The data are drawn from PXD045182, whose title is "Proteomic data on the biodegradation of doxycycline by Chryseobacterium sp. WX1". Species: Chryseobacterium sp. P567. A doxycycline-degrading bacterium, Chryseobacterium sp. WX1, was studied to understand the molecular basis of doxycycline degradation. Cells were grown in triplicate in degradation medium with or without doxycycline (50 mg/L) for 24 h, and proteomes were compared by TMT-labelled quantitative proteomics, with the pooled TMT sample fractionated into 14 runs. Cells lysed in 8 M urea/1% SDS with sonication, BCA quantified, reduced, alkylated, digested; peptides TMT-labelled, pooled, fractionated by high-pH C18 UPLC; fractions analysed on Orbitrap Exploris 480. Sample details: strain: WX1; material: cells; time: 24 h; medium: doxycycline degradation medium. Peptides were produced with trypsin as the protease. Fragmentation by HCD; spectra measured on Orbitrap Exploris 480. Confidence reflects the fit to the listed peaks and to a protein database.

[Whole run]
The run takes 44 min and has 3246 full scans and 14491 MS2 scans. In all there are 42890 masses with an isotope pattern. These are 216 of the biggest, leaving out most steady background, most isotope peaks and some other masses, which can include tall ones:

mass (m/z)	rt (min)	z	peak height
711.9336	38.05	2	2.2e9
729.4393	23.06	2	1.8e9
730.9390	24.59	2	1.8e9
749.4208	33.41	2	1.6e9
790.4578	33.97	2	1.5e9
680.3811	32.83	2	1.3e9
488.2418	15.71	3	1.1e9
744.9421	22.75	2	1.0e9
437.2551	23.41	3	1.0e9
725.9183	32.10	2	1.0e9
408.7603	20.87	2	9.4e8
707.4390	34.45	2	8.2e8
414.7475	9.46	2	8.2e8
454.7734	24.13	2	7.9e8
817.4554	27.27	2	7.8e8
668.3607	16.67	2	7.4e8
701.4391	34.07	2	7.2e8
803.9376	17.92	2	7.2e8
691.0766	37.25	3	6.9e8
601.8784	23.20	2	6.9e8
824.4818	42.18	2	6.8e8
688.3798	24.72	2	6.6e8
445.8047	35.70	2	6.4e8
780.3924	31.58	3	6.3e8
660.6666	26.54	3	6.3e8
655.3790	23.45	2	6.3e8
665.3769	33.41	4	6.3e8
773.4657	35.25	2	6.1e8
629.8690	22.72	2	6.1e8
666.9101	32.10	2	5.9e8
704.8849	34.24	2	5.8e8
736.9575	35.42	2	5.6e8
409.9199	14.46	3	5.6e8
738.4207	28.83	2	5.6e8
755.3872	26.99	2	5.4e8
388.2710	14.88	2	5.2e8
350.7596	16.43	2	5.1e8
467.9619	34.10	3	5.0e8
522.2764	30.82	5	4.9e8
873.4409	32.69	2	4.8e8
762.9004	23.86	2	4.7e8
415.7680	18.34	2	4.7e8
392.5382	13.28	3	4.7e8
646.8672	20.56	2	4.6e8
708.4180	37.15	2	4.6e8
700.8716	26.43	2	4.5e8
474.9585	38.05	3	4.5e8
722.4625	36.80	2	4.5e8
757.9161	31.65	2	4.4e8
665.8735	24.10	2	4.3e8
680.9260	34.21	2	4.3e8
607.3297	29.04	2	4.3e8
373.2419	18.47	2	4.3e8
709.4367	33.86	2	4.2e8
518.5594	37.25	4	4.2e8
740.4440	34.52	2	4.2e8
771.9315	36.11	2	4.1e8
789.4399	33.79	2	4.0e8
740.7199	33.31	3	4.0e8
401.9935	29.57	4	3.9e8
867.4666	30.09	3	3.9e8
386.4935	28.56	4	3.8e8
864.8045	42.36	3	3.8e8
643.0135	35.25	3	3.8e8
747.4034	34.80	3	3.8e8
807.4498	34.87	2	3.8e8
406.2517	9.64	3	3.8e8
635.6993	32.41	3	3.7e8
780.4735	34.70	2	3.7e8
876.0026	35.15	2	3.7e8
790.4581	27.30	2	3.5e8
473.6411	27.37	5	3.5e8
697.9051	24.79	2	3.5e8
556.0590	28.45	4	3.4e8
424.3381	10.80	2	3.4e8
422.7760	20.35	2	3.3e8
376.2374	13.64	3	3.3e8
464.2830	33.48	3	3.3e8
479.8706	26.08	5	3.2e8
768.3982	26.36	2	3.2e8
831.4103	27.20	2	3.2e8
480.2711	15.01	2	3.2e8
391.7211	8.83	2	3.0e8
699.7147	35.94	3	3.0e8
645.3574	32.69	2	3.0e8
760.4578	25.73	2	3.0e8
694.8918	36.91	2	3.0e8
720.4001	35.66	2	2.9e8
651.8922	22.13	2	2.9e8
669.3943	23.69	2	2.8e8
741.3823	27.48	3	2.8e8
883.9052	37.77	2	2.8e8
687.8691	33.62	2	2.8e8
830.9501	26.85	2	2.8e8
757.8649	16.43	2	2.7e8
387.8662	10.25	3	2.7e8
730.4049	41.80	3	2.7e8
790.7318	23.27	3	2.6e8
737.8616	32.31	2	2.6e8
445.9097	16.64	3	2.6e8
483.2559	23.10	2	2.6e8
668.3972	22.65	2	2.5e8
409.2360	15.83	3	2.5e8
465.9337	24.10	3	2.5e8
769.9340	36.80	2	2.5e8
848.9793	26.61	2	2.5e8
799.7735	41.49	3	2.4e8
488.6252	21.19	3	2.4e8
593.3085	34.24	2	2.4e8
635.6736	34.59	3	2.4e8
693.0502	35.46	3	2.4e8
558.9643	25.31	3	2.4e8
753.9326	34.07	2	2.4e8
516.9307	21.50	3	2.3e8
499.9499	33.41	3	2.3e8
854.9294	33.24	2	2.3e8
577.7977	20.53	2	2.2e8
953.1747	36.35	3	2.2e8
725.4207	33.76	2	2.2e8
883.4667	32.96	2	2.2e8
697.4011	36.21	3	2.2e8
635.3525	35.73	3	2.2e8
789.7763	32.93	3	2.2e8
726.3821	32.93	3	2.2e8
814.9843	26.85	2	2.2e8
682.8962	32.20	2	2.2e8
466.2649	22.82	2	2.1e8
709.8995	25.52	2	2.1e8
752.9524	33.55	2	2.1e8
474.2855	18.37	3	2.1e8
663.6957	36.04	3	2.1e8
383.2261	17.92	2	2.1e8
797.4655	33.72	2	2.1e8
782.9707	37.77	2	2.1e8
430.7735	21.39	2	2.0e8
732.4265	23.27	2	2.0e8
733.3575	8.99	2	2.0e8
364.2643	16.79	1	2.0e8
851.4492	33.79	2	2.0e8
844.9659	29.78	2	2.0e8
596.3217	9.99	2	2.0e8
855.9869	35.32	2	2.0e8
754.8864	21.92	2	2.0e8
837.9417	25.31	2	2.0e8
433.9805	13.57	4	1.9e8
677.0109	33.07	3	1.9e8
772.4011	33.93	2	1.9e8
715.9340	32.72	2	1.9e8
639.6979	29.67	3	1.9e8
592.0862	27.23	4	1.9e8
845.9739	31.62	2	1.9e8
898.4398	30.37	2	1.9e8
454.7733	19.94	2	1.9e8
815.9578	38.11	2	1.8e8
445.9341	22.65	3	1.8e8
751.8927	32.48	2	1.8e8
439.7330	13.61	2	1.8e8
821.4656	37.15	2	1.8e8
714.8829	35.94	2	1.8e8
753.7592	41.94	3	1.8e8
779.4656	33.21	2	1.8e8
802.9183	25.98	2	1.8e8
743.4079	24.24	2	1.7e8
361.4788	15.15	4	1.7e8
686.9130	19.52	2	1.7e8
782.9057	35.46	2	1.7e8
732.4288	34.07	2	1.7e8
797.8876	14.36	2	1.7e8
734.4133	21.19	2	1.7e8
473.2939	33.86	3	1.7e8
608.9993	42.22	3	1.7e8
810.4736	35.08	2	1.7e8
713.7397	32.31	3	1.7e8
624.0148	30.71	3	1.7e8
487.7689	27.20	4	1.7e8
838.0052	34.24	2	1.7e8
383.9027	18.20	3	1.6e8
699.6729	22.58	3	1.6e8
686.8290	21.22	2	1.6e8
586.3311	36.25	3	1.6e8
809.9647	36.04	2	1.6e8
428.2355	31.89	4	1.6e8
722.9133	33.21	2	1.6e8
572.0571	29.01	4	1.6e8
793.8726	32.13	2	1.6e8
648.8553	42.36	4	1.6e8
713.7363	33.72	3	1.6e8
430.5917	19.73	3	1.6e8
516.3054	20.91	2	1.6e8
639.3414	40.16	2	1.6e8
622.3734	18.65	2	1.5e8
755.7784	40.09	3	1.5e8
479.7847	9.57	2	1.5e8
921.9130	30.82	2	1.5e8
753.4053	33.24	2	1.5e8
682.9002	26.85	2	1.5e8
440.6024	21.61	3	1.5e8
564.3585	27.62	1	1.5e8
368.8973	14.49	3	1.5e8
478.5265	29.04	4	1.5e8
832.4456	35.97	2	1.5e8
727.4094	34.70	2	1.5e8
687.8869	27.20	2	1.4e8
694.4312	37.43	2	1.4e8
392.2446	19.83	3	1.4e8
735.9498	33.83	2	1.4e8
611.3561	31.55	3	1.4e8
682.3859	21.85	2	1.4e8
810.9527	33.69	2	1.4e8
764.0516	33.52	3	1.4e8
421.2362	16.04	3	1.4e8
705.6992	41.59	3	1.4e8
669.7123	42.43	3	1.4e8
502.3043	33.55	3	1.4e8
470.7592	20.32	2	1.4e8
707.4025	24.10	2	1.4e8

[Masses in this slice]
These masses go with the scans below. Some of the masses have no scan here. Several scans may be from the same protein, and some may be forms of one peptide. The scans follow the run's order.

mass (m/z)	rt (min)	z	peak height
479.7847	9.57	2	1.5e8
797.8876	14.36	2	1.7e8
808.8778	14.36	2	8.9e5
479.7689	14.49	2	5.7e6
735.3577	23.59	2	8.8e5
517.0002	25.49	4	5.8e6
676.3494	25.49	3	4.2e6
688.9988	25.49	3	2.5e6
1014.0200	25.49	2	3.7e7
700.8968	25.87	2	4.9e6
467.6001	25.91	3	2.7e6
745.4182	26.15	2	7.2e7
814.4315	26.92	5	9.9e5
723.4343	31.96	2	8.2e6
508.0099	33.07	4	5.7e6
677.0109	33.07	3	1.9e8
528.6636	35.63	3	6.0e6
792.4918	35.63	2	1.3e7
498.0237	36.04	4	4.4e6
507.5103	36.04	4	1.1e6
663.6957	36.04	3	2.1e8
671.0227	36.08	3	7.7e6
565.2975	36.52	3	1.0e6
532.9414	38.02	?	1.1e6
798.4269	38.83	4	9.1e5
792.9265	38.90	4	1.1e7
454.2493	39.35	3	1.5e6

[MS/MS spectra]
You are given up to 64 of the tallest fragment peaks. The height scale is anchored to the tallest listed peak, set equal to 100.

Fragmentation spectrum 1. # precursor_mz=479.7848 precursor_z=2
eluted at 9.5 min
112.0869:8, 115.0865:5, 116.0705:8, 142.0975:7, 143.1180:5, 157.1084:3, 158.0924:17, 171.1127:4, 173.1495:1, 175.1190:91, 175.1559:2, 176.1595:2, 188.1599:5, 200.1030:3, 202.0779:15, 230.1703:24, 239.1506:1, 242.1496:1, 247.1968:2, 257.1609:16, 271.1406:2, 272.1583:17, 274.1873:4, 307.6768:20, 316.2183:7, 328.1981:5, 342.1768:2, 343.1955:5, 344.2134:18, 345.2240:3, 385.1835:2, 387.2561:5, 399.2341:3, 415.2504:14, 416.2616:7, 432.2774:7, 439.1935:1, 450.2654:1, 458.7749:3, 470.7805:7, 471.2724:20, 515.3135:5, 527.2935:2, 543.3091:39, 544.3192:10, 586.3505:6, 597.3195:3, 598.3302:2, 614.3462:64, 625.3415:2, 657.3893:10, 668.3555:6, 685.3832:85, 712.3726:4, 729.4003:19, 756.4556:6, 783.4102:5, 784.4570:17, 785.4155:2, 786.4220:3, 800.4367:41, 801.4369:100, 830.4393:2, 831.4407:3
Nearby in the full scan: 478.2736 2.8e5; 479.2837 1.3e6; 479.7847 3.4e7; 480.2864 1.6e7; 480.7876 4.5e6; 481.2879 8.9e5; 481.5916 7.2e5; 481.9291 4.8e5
Candidate sequences:
1) (+229.16)-NAQAAVR	highly likely, 95%
Fragment annotation: imm. R-NH3 = 112.0869, int AV-CO = 143.1180, y(1)-H2O = 157.1084, y(1)-NH3 = 158.0924, int AV = 171.1127, y(1) = 175.1190, int AQ = 200.1030, tag ion = 230.1703, int AAV = 242.1496, y(2)-NH3 = 257.1609, int AQA = 271.1406, y(2) = 274.1873, a(1) = 316.2183, y(3)-NH3 = 328.1981, int AQAA = 342.1768, b(1) = 344.2134, y(3) = 345.2240, a(2) = 387.2561, y(4)-NH3 = 399.2341, b(2) = 415.2504, y(4) = 416.2616, precursor-H2O^2 = 470.7805, precursor-NH3^2 = 471.2724, a(3) = 515.3135, y(5)-NH3 = 527.2935, b(3) = 543.3091, y(5) = 544.3192, a(4) = 586.3505, b(4)-NH3 = 597.3195, y(6)-NH3 = 598.3302, b(4) = 614.3462, a(5) = 657.3893, b(5)-NH3 = 668.3555, b(5) = 685.3832, a(6) = 756.4556, b(6) = 784.4570

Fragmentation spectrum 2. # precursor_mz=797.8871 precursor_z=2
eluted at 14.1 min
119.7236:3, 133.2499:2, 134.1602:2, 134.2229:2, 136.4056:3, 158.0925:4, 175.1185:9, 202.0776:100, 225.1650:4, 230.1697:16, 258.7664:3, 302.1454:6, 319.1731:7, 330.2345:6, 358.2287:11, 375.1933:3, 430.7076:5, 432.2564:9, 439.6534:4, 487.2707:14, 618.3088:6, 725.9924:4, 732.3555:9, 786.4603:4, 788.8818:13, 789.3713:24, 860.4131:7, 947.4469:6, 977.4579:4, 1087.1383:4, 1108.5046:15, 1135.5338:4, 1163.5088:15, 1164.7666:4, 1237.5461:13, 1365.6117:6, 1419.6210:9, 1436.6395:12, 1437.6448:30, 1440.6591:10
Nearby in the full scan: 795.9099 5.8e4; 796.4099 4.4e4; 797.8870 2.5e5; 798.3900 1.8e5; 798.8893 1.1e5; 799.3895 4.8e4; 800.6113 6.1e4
Candidate sequences:
1) (+229.16)-QEMNQSSEISGR	almost certain, 99%
Fragment annotation: y(1)-NH3 = 158.0925, y(1) = 175.1185, tag ion = 230.1697, y(3)-NH3 = 302.1454, y(3) = 319.1731, a(1) = 330.2345, b(1) = 358.2287, y(4) = 432.2564, b(2) = 487.2707, b(3) = 618.3088, b(4) = 732.3555, precursor-H2O^2 = 788.8818, precursor-NH3^2 = 789.3713, b(5) = 860.4131, b(6) = 947.4469, y(9) = 977.4579, y(10) = 1108.5046, b(8) = 1163.5088, y(11) = 1237.5461

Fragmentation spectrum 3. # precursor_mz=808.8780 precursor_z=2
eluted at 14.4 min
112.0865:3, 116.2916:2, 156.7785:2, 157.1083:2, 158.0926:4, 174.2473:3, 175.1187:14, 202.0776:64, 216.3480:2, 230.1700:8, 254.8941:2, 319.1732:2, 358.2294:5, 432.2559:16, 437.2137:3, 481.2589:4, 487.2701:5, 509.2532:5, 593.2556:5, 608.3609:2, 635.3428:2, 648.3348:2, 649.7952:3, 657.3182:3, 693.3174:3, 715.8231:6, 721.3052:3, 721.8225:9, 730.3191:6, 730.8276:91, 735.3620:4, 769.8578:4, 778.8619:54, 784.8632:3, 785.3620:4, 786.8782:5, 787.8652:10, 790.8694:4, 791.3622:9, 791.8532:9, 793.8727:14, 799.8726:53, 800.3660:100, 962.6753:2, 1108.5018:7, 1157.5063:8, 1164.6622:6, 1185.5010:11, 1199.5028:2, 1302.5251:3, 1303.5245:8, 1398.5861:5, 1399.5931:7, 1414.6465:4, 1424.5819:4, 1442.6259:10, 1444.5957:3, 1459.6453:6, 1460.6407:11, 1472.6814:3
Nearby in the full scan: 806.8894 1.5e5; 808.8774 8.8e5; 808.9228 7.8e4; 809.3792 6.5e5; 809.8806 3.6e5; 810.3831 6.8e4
Against scan 2, this peptide measures about 21.98 Da heavier. The peaks in common include scan 2's b(1), y(1), y(3), y(4) and y(10). Moved by the same mass: scan 2's b(2) to 509.2532, b(8) to 1185.5010.
Candidate sequences:
1) (+229.16)-QEMNQSSEISGR plus a sodium ion in place of a proton (+21.982 Da), site not determined	highly likely, 90%
Fragment annotation: imm. R-NH3 = 112.0865, y(1)-H2O = 157.1083, y(1)-NH3 = 158.0926, y(1) = 175.1187, tag ion = 230.1700, y(3) = 319.1732, b(1) = 358.2294, y(4) = 432.2559, a(2) = 481.2589, b(2) = 509.2532, y(6) = 648.3348, y(7) = 735.3620, precursor-H2O^2 = 799.8726, precursor-NH3^2 = 800.3660, y(10) = 1108.5018, a(8) = 1157.5063, b(8) = 1185.5010, a(11) = 1414.6465, b(11) = 1442.6259

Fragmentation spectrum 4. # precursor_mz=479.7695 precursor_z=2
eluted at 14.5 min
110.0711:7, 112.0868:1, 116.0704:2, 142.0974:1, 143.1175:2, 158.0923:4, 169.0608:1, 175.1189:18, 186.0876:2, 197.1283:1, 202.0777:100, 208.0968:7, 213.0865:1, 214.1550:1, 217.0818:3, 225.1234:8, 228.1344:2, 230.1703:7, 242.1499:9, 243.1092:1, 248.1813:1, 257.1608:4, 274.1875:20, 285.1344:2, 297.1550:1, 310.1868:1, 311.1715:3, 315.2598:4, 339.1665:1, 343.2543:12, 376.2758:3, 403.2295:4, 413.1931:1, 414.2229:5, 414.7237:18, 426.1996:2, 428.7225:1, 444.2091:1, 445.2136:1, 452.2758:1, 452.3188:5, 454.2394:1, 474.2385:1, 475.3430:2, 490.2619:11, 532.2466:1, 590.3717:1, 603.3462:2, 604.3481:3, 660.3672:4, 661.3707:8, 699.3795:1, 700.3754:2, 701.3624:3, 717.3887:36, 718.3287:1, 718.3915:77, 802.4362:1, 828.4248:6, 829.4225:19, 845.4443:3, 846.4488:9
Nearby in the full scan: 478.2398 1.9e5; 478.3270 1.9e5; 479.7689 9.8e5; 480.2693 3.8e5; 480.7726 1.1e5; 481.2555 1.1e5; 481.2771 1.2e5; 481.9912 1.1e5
Candidate sequences:
1) LQGGLSEVR	almost certain, 99%
Fragment annotation: imm. R-NH3 = 112.0868, y(1)-NH3 = 158.0923, y(1) = 175.1189, a(2) = 214.1550, b(2)-NH3 = 225.1234, int GGL = 228.1344, b(2) = 242.1499, int QGG = 243.1092, y(2)-NH3 = 257.1608, y(2) = 274.1875, b(4)-NH3 = 339.1665, y(3) = 403.2295, y(8)-H2O^2 = 414.2229, y(4) = 490.2619, y(5) = 603.3462, y(6) = 660.3672, y(7)-H2O = 699.3795, y(7) = 717.3887, y(8)-NH3 = 828.4248, y(8) = 845.4443

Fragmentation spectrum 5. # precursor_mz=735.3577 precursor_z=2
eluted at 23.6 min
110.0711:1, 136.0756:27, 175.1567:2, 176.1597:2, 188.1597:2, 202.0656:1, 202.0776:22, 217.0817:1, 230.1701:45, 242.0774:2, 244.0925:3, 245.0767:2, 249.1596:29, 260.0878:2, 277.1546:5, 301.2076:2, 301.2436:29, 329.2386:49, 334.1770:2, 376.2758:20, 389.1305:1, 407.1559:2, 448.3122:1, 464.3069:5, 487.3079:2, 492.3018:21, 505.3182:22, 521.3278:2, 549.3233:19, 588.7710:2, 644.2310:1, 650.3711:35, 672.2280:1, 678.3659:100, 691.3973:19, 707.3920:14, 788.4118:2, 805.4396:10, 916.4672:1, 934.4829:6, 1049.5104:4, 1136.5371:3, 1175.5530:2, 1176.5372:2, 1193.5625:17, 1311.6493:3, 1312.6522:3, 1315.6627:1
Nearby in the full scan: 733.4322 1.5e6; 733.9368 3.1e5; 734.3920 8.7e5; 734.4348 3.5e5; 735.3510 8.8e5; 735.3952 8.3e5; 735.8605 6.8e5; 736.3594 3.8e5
Candidate sequences:
1) YIGSDENWEK(+229.16)	almost certain, 99%
Fragment annotation: imm. Y = 136.0756, tag ion = 230.1701, int GSD-H2O = 242.0774, a(2) = 249.1596, int GSD = 260.0878, b(2) = 277.1546, b(3) = 334.1770, y(1) = 376.2758, int GSDE = 389.1305, y(2)-H2O = 487.3079, y(2) = 505.3182, y(8)-NH3^2 = 588.7710, y(3) = 691.3973, y(4)-NH3 = 788.4118, y(4) = 805.4396, y(5)-H2O = 916.4672, y(5) = 934.4829, y(6) = 1049.5104, y(7) = 1136.5371, y(8)-H2O = 1175.5530, y(8)-NH3 = 1176.5372, y(8) = 1193.5625

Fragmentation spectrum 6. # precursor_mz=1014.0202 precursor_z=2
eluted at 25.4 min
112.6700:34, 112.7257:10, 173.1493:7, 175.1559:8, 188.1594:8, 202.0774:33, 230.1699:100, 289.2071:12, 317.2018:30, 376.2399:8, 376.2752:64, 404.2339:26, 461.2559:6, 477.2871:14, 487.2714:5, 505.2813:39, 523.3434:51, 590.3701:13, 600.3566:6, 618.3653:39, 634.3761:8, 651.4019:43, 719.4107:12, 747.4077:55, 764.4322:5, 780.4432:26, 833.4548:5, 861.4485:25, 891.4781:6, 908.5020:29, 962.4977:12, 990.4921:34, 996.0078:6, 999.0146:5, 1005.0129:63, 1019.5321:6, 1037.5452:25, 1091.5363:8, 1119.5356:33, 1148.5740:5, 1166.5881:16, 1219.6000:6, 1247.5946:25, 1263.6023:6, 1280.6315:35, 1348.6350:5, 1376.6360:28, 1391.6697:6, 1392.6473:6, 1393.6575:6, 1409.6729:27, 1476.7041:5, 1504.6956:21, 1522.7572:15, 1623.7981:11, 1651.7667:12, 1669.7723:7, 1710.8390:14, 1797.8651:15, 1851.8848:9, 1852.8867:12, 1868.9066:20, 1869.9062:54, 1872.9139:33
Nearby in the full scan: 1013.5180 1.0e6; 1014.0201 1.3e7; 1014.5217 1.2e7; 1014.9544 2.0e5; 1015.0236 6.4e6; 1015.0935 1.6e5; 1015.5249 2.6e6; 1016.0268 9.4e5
Candidate sequences:
1) (+229.16)-SSTLENEEQEQFK(+229.16)	almost certain, 99%
Fragment annotation: tag ion = 230.1699, a(1) = 289.2071, b(1) = 317.2018, a(2) = 376.2399, y(1) = 376.2752, b(2) = 404.2339, a(3) = 477.2871, b(3)-H2O = 487.2714, b(3) = 505.2813, y(2) = 523.3434, a(4) = 590.3701, b(4)-H2O = 600.3566, b(4) = 618.3653, y(3)-NH3 = 634.3761, y(3) = 651.4019, a(5) = 719.4107, b(5) = 747.4077, y(4) = 780.4432, a(6) = 833.4548, b(6) = 861.4485, y(5)-NH3 = 891.4781, y(5) = 908.5020, a(7) = 962.4977, b(7) = 990.4921, precursor-H2O^2 = 1005.0129, y(6)-H2O = 1019.5321, y(6) = 1037.5452, a(8) = 1091.5363, b(8) = 1119.5356, y(7)-H2O = 1148.5740, y(7) = 1166.5881, a(9) = 1219.6000, b(9) = 1247.5946, y(8)-NH3 = 1263.6023, y(8) = 1280.6315, a(10) = 1348.6350, b(10) = 1376.6360, y(9)-H2O = 1391.6697, y(9)-NH3 = 1392.6473, y(9)-NH3+i = 1393.6575, y(9) = 1409.6729, a(11) = 1476.7041, b(11) = 1504.6956, y(10) = 1522.7572, y(11) = 1623.7981, b(12) = 1651.7667, y(12) = 1710.8390

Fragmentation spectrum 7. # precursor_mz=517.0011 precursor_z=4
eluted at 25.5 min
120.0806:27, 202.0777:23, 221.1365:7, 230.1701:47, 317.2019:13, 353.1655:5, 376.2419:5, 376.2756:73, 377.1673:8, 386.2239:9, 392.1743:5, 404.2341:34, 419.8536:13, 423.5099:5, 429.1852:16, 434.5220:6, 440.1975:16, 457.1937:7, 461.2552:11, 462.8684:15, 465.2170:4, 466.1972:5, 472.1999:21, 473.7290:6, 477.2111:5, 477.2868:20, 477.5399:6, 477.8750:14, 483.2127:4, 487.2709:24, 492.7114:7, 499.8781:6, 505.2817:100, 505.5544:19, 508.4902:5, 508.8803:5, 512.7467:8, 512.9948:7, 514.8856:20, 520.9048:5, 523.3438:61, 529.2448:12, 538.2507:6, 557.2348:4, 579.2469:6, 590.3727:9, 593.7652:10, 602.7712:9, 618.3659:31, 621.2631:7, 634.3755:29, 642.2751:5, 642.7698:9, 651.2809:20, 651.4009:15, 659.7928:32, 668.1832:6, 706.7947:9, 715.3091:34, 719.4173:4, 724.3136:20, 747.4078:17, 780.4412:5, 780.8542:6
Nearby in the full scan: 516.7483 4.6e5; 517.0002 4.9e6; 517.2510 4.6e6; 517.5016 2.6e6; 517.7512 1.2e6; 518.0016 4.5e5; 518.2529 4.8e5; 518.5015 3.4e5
Against scan 6, this peptide measures about 37.95 Da heavier. The peaks in common include that scan's b(2), b(3), b(4), b(5), y(1), y(2), y(3) and y(4).
Candidate sequences:
1) (+229.16)-SSTLENEEQEQFK(+229.16) with a calcium ion in place of two protons (+37.947 Da) (unlocalised)	highly likely, 90%
Fragment annotation: imm. F = 120.0806, tag ion = 230.1701, b(1) = 317.2019, a(2) = 376.2419, y(1) = 376.2756, b(2)-H2O = 386.2239, b(2) = 404.2341, a(3) = 477.2868, b(3)-H2O = 487.2709, b(3) = 505.2817, precursor-NH3^4 = 512.7467, precursor-NH3^4+i = 512.9948, y(2) = 523.3438, y(6)-H2O^2 = 529.2448, y(6)^2 = 538.2507, a(4) = 590.3727, y(7)-H2O^2 = 593.7652, y(7)^2 = 602.7712, b(4) = 618.3659, y(3)-NH3 = 634.3755, y(8)-NH3^2 = 651.2809, y(3) = 651.4009, y(8)^2 = 659.7928, y(9)-H2O^2 = 715.3091, a(5) = 719.4173, y(9)^2 = 724.3136, b(5) = 747.4078, y(4) = 780.4412, y(10)^2 = 780.8542

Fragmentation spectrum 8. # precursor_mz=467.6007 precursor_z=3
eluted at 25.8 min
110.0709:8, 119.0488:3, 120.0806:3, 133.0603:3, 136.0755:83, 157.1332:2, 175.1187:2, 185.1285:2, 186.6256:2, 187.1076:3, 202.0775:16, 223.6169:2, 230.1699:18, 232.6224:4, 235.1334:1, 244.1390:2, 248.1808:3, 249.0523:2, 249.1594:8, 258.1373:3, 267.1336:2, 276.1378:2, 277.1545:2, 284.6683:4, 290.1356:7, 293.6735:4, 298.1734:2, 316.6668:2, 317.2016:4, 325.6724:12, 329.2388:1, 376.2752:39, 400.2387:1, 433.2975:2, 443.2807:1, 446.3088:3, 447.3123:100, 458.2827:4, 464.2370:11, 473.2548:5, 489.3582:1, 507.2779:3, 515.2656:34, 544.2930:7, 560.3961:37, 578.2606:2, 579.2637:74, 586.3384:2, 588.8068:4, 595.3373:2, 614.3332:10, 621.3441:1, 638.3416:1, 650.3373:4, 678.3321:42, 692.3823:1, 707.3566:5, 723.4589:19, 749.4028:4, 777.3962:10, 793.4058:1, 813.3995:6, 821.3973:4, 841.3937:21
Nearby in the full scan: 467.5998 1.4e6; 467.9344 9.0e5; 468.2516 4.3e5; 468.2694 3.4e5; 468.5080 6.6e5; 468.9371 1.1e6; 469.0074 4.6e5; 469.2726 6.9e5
Candidate sequences:
1) (+229.16)-SM(+15.99)DVYIAK(+229.16)	almost certain, 99%
Fragment annotation: imm. Y = 136.0755, int IA-CO = 157.1332, int IA = 185.1285, tag ion = 230.1699, int YI-CO = 249.1594, int YI = 277.1545, b(1) = 317.2016, y(1) = 376.2752, b(2)-CH4SO = 400.2387, y(2) = 447.3123, b(2) = 464.2370, b(3)-CH4SO = 515.2656, y(3) = 560.3961, b(3) = 579.2637, b(4)-CH4SO = 614.3332, a(4) = 650.3373, b(4) = 678.3321, y(4) = 723.4589, b(5)-CH4SO = 777.3962, a(5) = 813.3995, b(5) = 841.3937

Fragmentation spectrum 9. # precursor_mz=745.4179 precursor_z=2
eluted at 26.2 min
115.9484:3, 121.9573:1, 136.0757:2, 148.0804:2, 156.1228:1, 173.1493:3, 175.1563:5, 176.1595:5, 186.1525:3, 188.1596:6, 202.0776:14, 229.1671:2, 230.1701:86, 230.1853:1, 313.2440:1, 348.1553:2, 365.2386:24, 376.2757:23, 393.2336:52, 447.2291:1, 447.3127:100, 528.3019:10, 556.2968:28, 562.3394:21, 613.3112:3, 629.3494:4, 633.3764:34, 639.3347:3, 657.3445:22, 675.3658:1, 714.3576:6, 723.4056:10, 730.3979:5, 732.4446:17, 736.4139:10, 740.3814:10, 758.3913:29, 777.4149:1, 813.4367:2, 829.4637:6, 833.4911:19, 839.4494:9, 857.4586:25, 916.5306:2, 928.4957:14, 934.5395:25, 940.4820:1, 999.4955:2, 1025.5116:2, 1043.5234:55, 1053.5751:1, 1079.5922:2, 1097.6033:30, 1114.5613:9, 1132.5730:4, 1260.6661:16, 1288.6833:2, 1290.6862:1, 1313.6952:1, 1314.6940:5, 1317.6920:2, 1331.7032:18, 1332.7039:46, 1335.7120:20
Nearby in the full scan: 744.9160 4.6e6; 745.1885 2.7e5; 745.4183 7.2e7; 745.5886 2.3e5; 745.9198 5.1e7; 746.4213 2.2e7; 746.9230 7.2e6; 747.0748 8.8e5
Candidate sequences:
1) (+229.16)-YYTTVADAK(+229.16)	almost certain, 99%
Fragment annotation: imm. Y = 136.0757, tag ion = 230.1701, a(1) = 365.2386, y(1) = 376.2757, b(1) = 393.2336, y(2) = 447.3127, a(2) = 528.3019, b(2) = 556.2968, y(3) = 562.3394, a(3) = 629.3494, y(4) = 633.3764, b(3)-H2O = 639.3347, b(3) = 657.3445, a(4) = 730.3979, y(5) = 732.4446, precursor-H2O^2 = 736.4139, b(4)-H2O = 740.3814, b(4) = 758.3913, a(5) = 829.4637, y(6) = 833.4911, b(5)-H2O = 839.4494, b(5) = 857.4586, y(7)-H2O = 916.5306, b(6) = 928.4957, y(7) = 934.5395, b(7)-H2O = 1025.5116, b(7) = 1043.5234, y(8)-H2O = 1079.5922, y(8) = 1097.6033, b(8) = 1114.5613

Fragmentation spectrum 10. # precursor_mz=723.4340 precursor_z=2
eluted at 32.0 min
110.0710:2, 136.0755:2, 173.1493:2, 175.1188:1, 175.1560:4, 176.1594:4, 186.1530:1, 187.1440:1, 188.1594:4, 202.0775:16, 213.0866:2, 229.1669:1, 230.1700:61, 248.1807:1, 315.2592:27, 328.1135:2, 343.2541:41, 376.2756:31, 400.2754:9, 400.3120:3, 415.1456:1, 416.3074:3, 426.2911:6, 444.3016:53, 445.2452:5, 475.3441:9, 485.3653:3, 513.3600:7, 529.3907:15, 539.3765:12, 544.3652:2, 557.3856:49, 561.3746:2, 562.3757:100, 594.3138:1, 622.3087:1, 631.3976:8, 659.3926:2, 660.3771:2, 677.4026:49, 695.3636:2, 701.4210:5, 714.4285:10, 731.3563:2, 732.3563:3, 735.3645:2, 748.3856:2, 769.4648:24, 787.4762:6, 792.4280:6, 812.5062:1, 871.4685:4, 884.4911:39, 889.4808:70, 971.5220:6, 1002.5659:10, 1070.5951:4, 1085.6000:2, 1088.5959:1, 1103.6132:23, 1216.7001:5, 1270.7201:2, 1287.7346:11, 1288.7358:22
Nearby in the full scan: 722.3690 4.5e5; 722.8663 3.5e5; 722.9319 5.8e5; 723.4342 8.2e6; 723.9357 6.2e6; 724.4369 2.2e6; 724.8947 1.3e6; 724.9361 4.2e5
Candidate sequences:
1) (+229.16)-ITLPDN(+0.98)SVK(+229.16)	almost certain, 99%
Fragment annotation: int PD = 213.0866, tag ion = 230.1700, a(1) = 315.2592, int PDN(+0.98) = 328.1135, b(1) = 343.2541, y(1) = 376.2756, int PDN(+0.98)S = 415.1456, a(2) = 416.3074, b(2)-H2O = 426.2911, b(2) = 444.3016, y(6)^2 = 445.2452, y(2) = 475.3441, a(3) = 529.3907, b(3)-H2O = 539.3765, y(3)-H2O = 544.3652, b(3) = 557.3856, y(3) = 562.3757, y(4)-H2O = 659.3926, y(4)-NH3 = 660.3771, y(4) = 677.4026, precursor-H2O^2 = 714.4285, b(5) = 769.4648, y(5) = 792.4280, y(6)-H2O = 871.4685, b(6) = 884.4911, y(6) = 889.4808, b(7) = 971.5220, y(7) = 1002.5659, b(8) = 1070.5951, y(8)-H2O = 1085.6000, y(8) = 1103.6132

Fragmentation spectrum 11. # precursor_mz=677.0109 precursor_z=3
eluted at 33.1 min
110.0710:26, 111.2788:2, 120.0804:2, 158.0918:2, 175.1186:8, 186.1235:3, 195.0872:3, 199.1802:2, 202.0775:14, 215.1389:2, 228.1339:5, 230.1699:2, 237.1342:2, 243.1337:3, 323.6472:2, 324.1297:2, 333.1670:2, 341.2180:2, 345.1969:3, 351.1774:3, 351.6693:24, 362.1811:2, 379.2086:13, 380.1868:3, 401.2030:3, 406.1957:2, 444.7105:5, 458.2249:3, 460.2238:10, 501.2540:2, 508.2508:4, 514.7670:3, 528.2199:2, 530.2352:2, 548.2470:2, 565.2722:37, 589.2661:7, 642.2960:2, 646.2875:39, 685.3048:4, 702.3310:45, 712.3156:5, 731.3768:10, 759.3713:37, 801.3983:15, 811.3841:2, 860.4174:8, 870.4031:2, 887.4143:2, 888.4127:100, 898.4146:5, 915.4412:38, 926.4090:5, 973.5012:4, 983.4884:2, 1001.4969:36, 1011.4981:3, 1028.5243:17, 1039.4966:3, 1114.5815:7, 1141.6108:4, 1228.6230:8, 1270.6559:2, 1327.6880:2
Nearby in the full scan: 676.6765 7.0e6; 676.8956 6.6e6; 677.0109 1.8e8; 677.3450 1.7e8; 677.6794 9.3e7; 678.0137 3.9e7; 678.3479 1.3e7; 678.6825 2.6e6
Candidate sequences:
1) (+229.16)-DDEGLEIINVHGEGFR	almost certain, 99%
Fragment annotation: imm. H = 110.0710, imm. F = 120.0804, y(1)-NH3 = 158.0918, y(1) = 175.1186, int HG = 195.0872, int LE-CO = 215.1389, int IN = 228.1339, tag ion = 230.1699, int VH = 237.1342, int LE = 243.1337, int HGE = 324.1297, int IIN = 341.2180, b(1) = 345.1969, int NVH = 351.1774, y(6)^2 = 351.6693, y(3)-NH3 = 362.1811, y(3) = 379.2086, y(7)^2 = 401.2030, y(8)^2 = 458.2249, b(2) = 460.2238, y(4) = 508.2508, y(9)^2 = 514.7670, y(5)-NH3 = 548.2470, y(5) = 565.2722, b(3) = 589.2661, b(4) = 646.2875, y(6)-NH3 = 685.3048, y(6) = 702.3310, a(5) = 731.3768, b(5) = 759.3713, y(7) = 801.3983, a(6) = 860.4174, b(6)-H2O = 870.4031, b(6) = 888.4127, y(8)-NH3 = 898.4146, y(8) = 915.4412, a(7) = 973.5012, b(7)-H2O = 983.4884, b(7) = 1001.4969, y(9)-NH3 = 1011.4981, y(9) = 1028.5243, b(8) = 1114.5815, y(10) = 1141.6108, b(9) = 1228.6230, y(11) = 1270.6559, b(10) = 1327.6880

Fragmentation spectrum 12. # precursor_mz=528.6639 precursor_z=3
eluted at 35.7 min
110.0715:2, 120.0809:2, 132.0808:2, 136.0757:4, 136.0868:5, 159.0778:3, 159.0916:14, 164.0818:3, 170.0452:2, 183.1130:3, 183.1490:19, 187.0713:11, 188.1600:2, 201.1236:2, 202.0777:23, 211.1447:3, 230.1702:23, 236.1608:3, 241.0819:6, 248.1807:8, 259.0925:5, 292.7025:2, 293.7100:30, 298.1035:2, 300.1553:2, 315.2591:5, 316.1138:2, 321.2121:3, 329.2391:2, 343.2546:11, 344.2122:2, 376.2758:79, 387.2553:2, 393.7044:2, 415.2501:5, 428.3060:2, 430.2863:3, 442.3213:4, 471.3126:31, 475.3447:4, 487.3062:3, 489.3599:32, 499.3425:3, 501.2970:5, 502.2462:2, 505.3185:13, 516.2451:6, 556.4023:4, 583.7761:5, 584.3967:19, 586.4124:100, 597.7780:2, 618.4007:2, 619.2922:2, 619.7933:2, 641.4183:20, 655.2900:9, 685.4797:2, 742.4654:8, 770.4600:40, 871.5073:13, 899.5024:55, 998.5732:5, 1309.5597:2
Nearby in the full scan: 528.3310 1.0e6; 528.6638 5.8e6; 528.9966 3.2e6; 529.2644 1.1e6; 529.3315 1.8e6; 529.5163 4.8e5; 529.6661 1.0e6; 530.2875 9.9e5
Candidate sequences:
1) (+229.16)-IQLGQ(+0.98)EVPIK(+229.16)	almost certain, 99%
Fragment annotation: int GQ(+0.98)-CO = 159.0778, int PI-CO = 183.1490, int GQ(+0.98) = 187.0713, int PI = 211.1447, tag ion = 230.1702, int Q(+0.98)E-H2O = 241.0819, int Q(+0.98)E = 259.0925, y(3)^2 = 293.7100, int GQ(+0.98)E-H2O = 298.1035, int LGQ(+0.98) = 300.1553, a(1) = 315.2591, int GQ(+0.98)E = 316.1138, b(1) = 343.2546, y(1) = 376.2758, b(2) = 471.3126, y(2) = 489.3599, a(3) = 556.4023, b(3) = 584.3967, y(3) = 586.4124, b(4) = 641.4183, y(4) = 685.4797, a(5) = 742.4654, b(5) = 770.4600, a(6) = 871.5073, b(6) = 899.5024, b(7) = 998.5732

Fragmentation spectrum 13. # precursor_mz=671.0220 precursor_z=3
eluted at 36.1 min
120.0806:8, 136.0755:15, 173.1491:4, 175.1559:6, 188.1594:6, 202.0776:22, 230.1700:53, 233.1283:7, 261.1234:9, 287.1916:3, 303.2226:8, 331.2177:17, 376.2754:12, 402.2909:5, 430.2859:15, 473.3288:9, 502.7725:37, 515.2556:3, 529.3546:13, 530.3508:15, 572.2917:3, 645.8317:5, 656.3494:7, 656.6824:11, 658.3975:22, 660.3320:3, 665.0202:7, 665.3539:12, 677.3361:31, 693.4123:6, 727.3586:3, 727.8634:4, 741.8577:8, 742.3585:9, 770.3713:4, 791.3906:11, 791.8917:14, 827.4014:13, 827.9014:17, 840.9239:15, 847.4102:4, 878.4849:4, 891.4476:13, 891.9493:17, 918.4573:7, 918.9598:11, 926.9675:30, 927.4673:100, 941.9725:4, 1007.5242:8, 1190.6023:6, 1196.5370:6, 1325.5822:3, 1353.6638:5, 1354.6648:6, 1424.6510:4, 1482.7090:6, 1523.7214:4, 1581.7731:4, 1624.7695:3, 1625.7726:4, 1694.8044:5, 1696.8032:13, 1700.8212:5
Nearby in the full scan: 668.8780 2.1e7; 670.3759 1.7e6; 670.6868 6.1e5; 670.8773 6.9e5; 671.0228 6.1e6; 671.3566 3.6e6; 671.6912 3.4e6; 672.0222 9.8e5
Candidate sequences: unknown

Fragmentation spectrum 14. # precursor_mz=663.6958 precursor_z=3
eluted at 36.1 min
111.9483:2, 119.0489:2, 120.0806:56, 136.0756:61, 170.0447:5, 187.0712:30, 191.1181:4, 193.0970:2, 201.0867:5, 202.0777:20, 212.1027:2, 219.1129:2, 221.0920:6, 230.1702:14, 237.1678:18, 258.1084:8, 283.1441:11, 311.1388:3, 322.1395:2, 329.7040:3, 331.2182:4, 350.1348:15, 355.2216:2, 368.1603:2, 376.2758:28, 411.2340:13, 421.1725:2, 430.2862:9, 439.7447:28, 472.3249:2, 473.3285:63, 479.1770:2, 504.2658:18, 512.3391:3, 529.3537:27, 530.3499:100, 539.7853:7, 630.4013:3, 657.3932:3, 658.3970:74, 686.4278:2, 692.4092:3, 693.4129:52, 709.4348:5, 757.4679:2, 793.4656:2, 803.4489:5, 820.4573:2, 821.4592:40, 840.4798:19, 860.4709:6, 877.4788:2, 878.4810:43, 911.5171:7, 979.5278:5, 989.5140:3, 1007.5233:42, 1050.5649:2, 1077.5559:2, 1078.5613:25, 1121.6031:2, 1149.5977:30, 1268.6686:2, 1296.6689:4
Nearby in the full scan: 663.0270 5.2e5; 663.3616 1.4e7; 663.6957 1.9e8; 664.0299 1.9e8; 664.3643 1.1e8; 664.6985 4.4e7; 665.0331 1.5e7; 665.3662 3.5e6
Candidate sequences:
1) (+229.16)-TVVEYGEAAFYGPK(+229.16)	almost certain, 99%
Fragment annotation: imm. F = 120.0806, imm. Y = 136.0756, int GE = 187.0712, int AF-CO = 191.1181, int YG-CO = 193.0970, int EA = 201.0867, int AF = 219.1129, int YG = 221.0920, tag ion = 230.1702, y(2)^2 = 237.1678, int GEA = 258.1084, int FY-CO = 283.1441, int FY = 311.1388, b(1) = 331.2182, int EYG = 350.1348, int FYG = 368.1603, y(1) = 376.2758, int YGEA = 421.1725, b(2) = 430.2862, y(2) = 473.3285, int EYGE = 479.1770, y(3)-H2O = 512.3391, b(3) = 529.3537, y(3) = 530.3499, a(4) = 630.4013, b(4) = 658.3970, y(4) = 693.4129, a(5) = 793.4656, b(5)-H2O = 803.4489, b(5) = 821.4592, y(5) = 840.4798, b(6)-H2O = 860.4709, b(6) = 878.4810, y(6) = 911.5171, a(7) = 979.5278, b(7)-H2O = 989.5140, b(7) = 1007.5233, a(8) = 1050.5649, b(8) = 1078.5613, a(9) = 1121.6031, b(9) = 1149.5977, a(10) = 1268.6686, b(10) = 1296.6689

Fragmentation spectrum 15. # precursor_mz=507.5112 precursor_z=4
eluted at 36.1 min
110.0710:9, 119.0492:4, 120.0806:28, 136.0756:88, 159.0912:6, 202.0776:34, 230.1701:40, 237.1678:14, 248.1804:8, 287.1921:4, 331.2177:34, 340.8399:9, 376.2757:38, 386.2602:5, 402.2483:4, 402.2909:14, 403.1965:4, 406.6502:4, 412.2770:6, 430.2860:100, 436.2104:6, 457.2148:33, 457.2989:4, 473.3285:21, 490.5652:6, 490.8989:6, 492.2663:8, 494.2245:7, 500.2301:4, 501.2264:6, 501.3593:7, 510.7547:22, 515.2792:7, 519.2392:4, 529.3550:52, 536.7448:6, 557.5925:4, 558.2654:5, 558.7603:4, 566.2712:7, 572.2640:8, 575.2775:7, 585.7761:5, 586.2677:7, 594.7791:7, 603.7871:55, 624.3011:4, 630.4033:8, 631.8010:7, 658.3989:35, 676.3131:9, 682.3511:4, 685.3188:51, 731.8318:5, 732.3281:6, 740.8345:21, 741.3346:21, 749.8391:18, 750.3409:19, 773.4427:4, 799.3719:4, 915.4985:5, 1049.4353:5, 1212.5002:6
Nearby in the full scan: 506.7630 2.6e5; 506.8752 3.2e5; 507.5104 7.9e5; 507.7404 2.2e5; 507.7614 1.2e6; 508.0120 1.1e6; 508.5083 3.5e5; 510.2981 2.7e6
Relative to scan 14, this peptide measures about 37.95 Da heavier. The peaks in common include scan 14's b(1), b(2), b(3), b(4), y(1), y(2) and y(2)^2.
Candidate sequences:
1) (+229.16)-TVVEYGEAAFYGPK(+229.16) + a calcium ion in place of two protons (+37.947 Da) (site open)	highly likely, 90%
Fragment annotation: imm. F = 120.0806, imm. Y = 136.0756, tag ion = 230.1701, y(2)^2 = 237.1678, b(1) = 331.2177, y(1) = 376.2757, a(2) = 402.2909, b(2)-H2O = 412.2770, b(2) = 430.2860, y(2) = 473.3285, a(3) = 501.3593, b(3) = 529.3550, y(8)-H2O^2 = 566.2712, y(8)^2 = 575.2775, y(9)-H2O^2 = 594.7791, y(9)^2 = 603.7871, a(4) = 630.4033, b(4) = 658.3989, y(10)-H2O^2 = 676.3131, y(10)^2 = 685.3188, y(11)-H2O^2 = 740.8345, y(11)-H2O^2+i = 741.3346, y(11)^2 = 749.8391, y(11)^2+i = 750.3409, y(12)^2 = 799.3719

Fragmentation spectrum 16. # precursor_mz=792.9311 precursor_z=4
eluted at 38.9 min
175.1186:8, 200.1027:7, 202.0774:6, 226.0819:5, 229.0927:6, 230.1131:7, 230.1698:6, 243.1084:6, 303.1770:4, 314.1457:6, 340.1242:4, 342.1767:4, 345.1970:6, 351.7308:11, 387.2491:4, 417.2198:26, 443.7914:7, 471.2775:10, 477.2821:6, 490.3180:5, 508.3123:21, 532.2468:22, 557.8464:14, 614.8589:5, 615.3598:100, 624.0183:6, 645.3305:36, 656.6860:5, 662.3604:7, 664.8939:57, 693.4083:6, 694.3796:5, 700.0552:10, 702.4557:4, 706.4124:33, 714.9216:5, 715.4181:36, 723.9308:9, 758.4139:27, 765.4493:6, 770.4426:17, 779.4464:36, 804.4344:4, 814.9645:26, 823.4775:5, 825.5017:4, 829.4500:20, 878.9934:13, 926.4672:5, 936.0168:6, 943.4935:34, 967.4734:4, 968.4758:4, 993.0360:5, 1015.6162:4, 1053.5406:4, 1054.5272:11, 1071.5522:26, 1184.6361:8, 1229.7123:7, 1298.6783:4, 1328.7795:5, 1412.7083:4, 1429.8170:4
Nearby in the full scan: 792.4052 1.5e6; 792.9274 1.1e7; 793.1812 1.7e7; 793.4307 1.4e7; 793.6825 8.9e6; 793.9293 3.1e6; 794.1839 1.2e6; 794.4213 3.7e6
Candidate sequences:
1) (+229.16)-K(+229.16)DAIEVDVTQAQNNLQNAIIDNQR	almost certain, 99%
Fragment annotation: y(1) = 175.1186, int QA = 200.1027, int NN = 229.0927, int TQ = 230.1131, tag ion = 230.1698, int QN = 243.1084, y(2) = 303.1770, int AQN = 314.1457, int NNL = 342.1767, b(2)^2 = 351.7308, b(3)^2 = 387.2491, y(3) = 417.2198, b(4)^2 = 443.7914, b(5)^2 = 508.3123, y(4) = 532.2468, b(6)^2 = 557.8464, b(7)^2 = 615.3598, y(5) = 645.3305, b(8)^2 = 664.8939, b(2) = 702.4557, b(9)-H2O^2 = 706.4124, b(9)^2 = 715.4181, y(6) = 758.4139, b(10)-H2O^2 = 770.4426, b(10)^2 = 779.4464, b(11)^2 = 814.9645, y(7) = 829.4500, b(12)^2 = 878.9934, y(8)-NH3 = 926.4672, b(13)^2 = 936.0168, y(8) = 943.4935, b(14)^2 = 993.0360, b(5) = 1015.6162, y(9)-H2O = 1053.5406, y(9)-NH3 = 1054.5272, y(9) = 1071.5522, y(10) = 1184.6361, b(7) = 1229.7123, y(11) = 1298.6783, b(8) = 1328.7795, b(9) = 1429.8170

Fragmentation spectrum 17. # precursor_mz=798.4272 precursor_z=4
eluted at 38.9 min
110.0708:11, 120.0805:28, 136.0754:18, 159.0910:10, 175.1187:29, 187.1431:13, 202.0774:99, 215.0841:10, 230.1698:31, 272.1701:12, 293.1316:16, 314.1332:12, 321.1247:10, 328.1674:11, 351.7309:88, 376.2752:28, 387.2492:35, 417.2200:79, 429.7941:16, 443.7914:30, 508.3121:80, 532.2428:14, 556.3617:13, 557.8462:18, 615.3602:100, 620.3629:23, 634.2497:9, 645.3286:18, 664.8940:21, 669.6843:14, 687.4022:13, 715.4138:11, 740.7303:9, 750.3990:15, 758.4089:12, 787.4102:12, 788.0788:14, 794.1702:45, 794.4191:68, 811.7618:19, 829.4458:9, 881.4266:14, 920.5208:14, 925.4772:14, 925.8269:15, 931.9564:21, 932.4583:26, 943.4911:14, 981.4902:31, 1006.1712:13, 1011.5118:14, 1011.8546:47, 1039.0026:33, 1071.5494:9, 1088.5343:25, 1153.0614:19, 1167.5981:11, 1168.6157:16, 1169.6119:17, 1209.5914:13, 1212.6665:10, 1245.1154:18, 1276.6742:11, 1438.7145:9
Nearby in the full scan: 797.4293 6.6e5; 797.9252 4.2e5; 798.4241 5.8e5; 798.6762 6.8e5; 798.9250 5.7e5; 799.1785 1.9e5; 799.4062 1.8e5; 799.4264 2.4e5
Candidate sequences: no reliable match

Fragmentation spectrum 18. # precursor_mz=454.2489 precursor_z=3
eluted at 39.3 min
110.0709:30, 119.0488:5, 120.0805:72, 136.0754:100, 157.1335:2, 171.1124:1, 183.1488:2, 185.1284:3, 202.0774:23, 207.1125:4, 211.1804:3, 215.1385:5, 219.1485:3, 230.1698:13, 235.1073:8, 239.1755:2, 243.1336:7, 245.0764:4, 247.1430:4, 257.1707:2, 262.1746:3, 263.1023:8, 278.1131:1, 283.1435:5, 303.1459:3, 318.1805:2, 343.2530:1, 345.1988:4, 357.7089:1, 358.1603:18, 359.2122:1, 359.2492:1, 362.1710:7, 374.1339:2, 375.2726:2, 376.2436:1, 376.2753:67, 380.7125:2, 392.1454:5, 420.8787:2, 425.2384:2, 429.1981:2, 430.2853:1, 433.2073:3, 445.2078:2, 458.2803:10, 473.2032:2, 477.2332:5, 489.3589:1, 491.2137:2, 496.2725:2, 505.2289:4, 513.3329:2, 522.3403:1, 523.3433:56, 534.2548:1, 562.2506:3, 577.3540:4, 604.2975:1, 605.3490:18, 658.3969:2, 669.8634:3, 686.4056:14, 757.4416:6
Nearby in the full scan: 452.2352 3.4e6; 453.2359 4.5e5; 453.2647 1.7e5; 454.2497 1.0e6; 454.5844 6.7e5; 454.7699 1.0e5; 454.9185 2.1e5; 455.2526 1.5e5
Candidate sequences:
1) LEDFVAYFK(+229.16)	more likely than not, 80%
2) IEDFVAYFK(+229.16)	less likely, 20%
Fragment annotation (top candidate): imm. F = 120.0805, imm. Y = 136.0754, int VA = 171.1124, int AY-CO = 207.1125, a(2) = 215.1385, int FV-CO = 219.1485, tag ion = 230.1698, int AY = 235.1073, b(2) = 243.1336, int ED = 245.0764, int FV = 247.1430, y(2)^2 = 262.1746, int DF = 263.1023, int FVA = 318.1805, b(3) = 358.1603, y(1)-NH3 = 359.2492, int DFV = 362.1710, int EDF-H2O = 374.1339, y(1) = 376.2753, int EDF = 392.1454, int DFVA = 433.2073, a(4) = 477.2332, int EDFV = 491.2137, b(4) = 505.2289, y(2) = 523.3433, b(5) = 604.2975, y(3) = 686.4056, y(4) = 757.4416

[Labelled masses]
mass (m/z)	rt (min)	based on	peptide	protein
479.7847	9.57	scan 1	(+229.16)-NAQAAVR	RND transporter (A0A0N0ZU28)
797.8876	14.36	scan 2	(+229.16)-QEMNQSSEISGR	RND transporter (A0A0N0ZU28)
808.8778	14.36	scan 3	(+229.16)-QEMNQSSEISGR and a sodium ion in place of a proton (+21.982 Da), position not fixed by the fragments	RND transporter (A0A0N0ZU28)
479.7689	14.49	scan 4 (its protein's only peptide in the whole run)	LQGGLSEVR	pcaF (rests on one peptide)
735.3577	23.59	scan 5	YIGSDENWEK(+229.16)	thrS
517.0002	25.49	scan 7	(+229.16)-SSTLENEEQEQFK(+229.16) with a calcium ion in place of two protons (+37.947 Da); the site is not settled	DNA-binding response regulator (A0A0N0ZXA0)
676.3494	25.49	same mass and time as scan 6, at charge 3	(+229.16)-SSTLENEEQEQFK(+229.16)	DNA-binding response regulator (A0A0N0ZXA0)
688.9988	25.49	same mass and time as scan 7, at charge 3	(+229.16)-SSTLENEEQEQFK(+229.16), carrying a calcium ion in place of two protons (+37.947 Da) at an undetermined site	DNA-binding response regulator (A0A0N0ZXA0)
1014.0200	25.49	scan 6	(+229.16)-SSTLENEEQEQFK(+229.16)	DNA-binding response regulator (A0A0N0ZXA0)
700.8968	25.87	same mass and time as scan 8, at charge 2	(+229.16)-SM(+15.99)DVYIAK(+229.16)	DNA-binding response regulator (A0A0N0ZXA0)
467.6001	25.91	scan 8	(+229.16)-SM(+15.99)DVYIAK(+229.16)	DNA-binding response regulator (A0A0N0ZXA0)
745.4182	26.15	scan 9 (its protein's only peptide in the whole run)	(+229.16)-YYTTVADAK(+229.16)	Gliding motility-associated C-terminal domain-containing protein (A0A411DR69) (rests on one peptide)
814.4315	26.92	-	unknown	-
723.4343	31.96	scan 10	(+229.16)-ITLPDN(+0.98)SVK(+229.16)	thrS
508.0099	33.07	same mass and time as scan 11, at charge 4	(+229.16)-DDEGLEIINVHGEGFR	DNA-binding response regulator (A0A0N0ZXA0)
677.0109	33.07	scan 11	(+229.16)-DDEGLEIINVHGEGFR	DNA-binding response regulator (A0A0N0ZXA0)
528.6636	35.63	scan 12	(+229.16)-IQLGQ(+0.98)EVPIK(+229.16)	RND transporter (A0A0N0ZU28)
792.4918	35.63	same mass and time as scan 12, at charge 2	(+229.16)-IQLGQ(+0.98)EVPIK(+229.16)	RND transporter (A0A0N0ZU28)
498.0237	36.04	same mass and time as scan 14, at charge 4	(+229.16)-TVVEYGEAAFYGPK(+229.16)	thrS
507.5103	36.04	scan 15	(+229.16)-TVVEYGEAAFYGPK(+229.16) plus a calcium ion in place of two protons (+37.947 Da), site not determined	thrS
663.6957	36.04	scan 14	(+229.16)-TVVEYGEAAFYGPK(+229.16)	thrS
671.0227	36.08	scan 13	unknown	-
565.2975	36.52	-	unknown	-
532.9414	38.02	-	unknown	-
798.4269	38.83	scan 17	unknown	-
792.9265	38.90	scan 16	(+229.16)-K(+229.16)DAIEVDVTQAQNNLQNAIIDNQR	RND transporter (A0A0N0ZU28)
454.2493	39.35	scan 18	LEDFVAYFK(+229.16) (I or L uncertain)	thrS

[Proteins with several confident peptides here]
- Scans 1, 2, 3, 12 and 16: 4 peptides of RND transporter (AOB46_13460, A0A0N0ZU28, Chryseobacterium indologenes). These scans cover residues 69-80, 103-126, 150-156 and 215-224 of its 353 residues.
- Scans 5, 10, 14, 15 and 18: 4 peptides of Threonine--tRNA ligase (thrS, A0A411DN11, Chryseobacterium indologenes). These scans cover residues 4-12, 432-441, 457-470 and 626-634 of its 639 residues.
- Scans 6, 7, 8 and 11: 3 peptides of DNA-binding response regulator (AOB46_08200, A0A0N0ZXA0, Chryseobacterium indologenes). These scans cover residues 121-133, 194-201 and 208-223 of its 228 residues.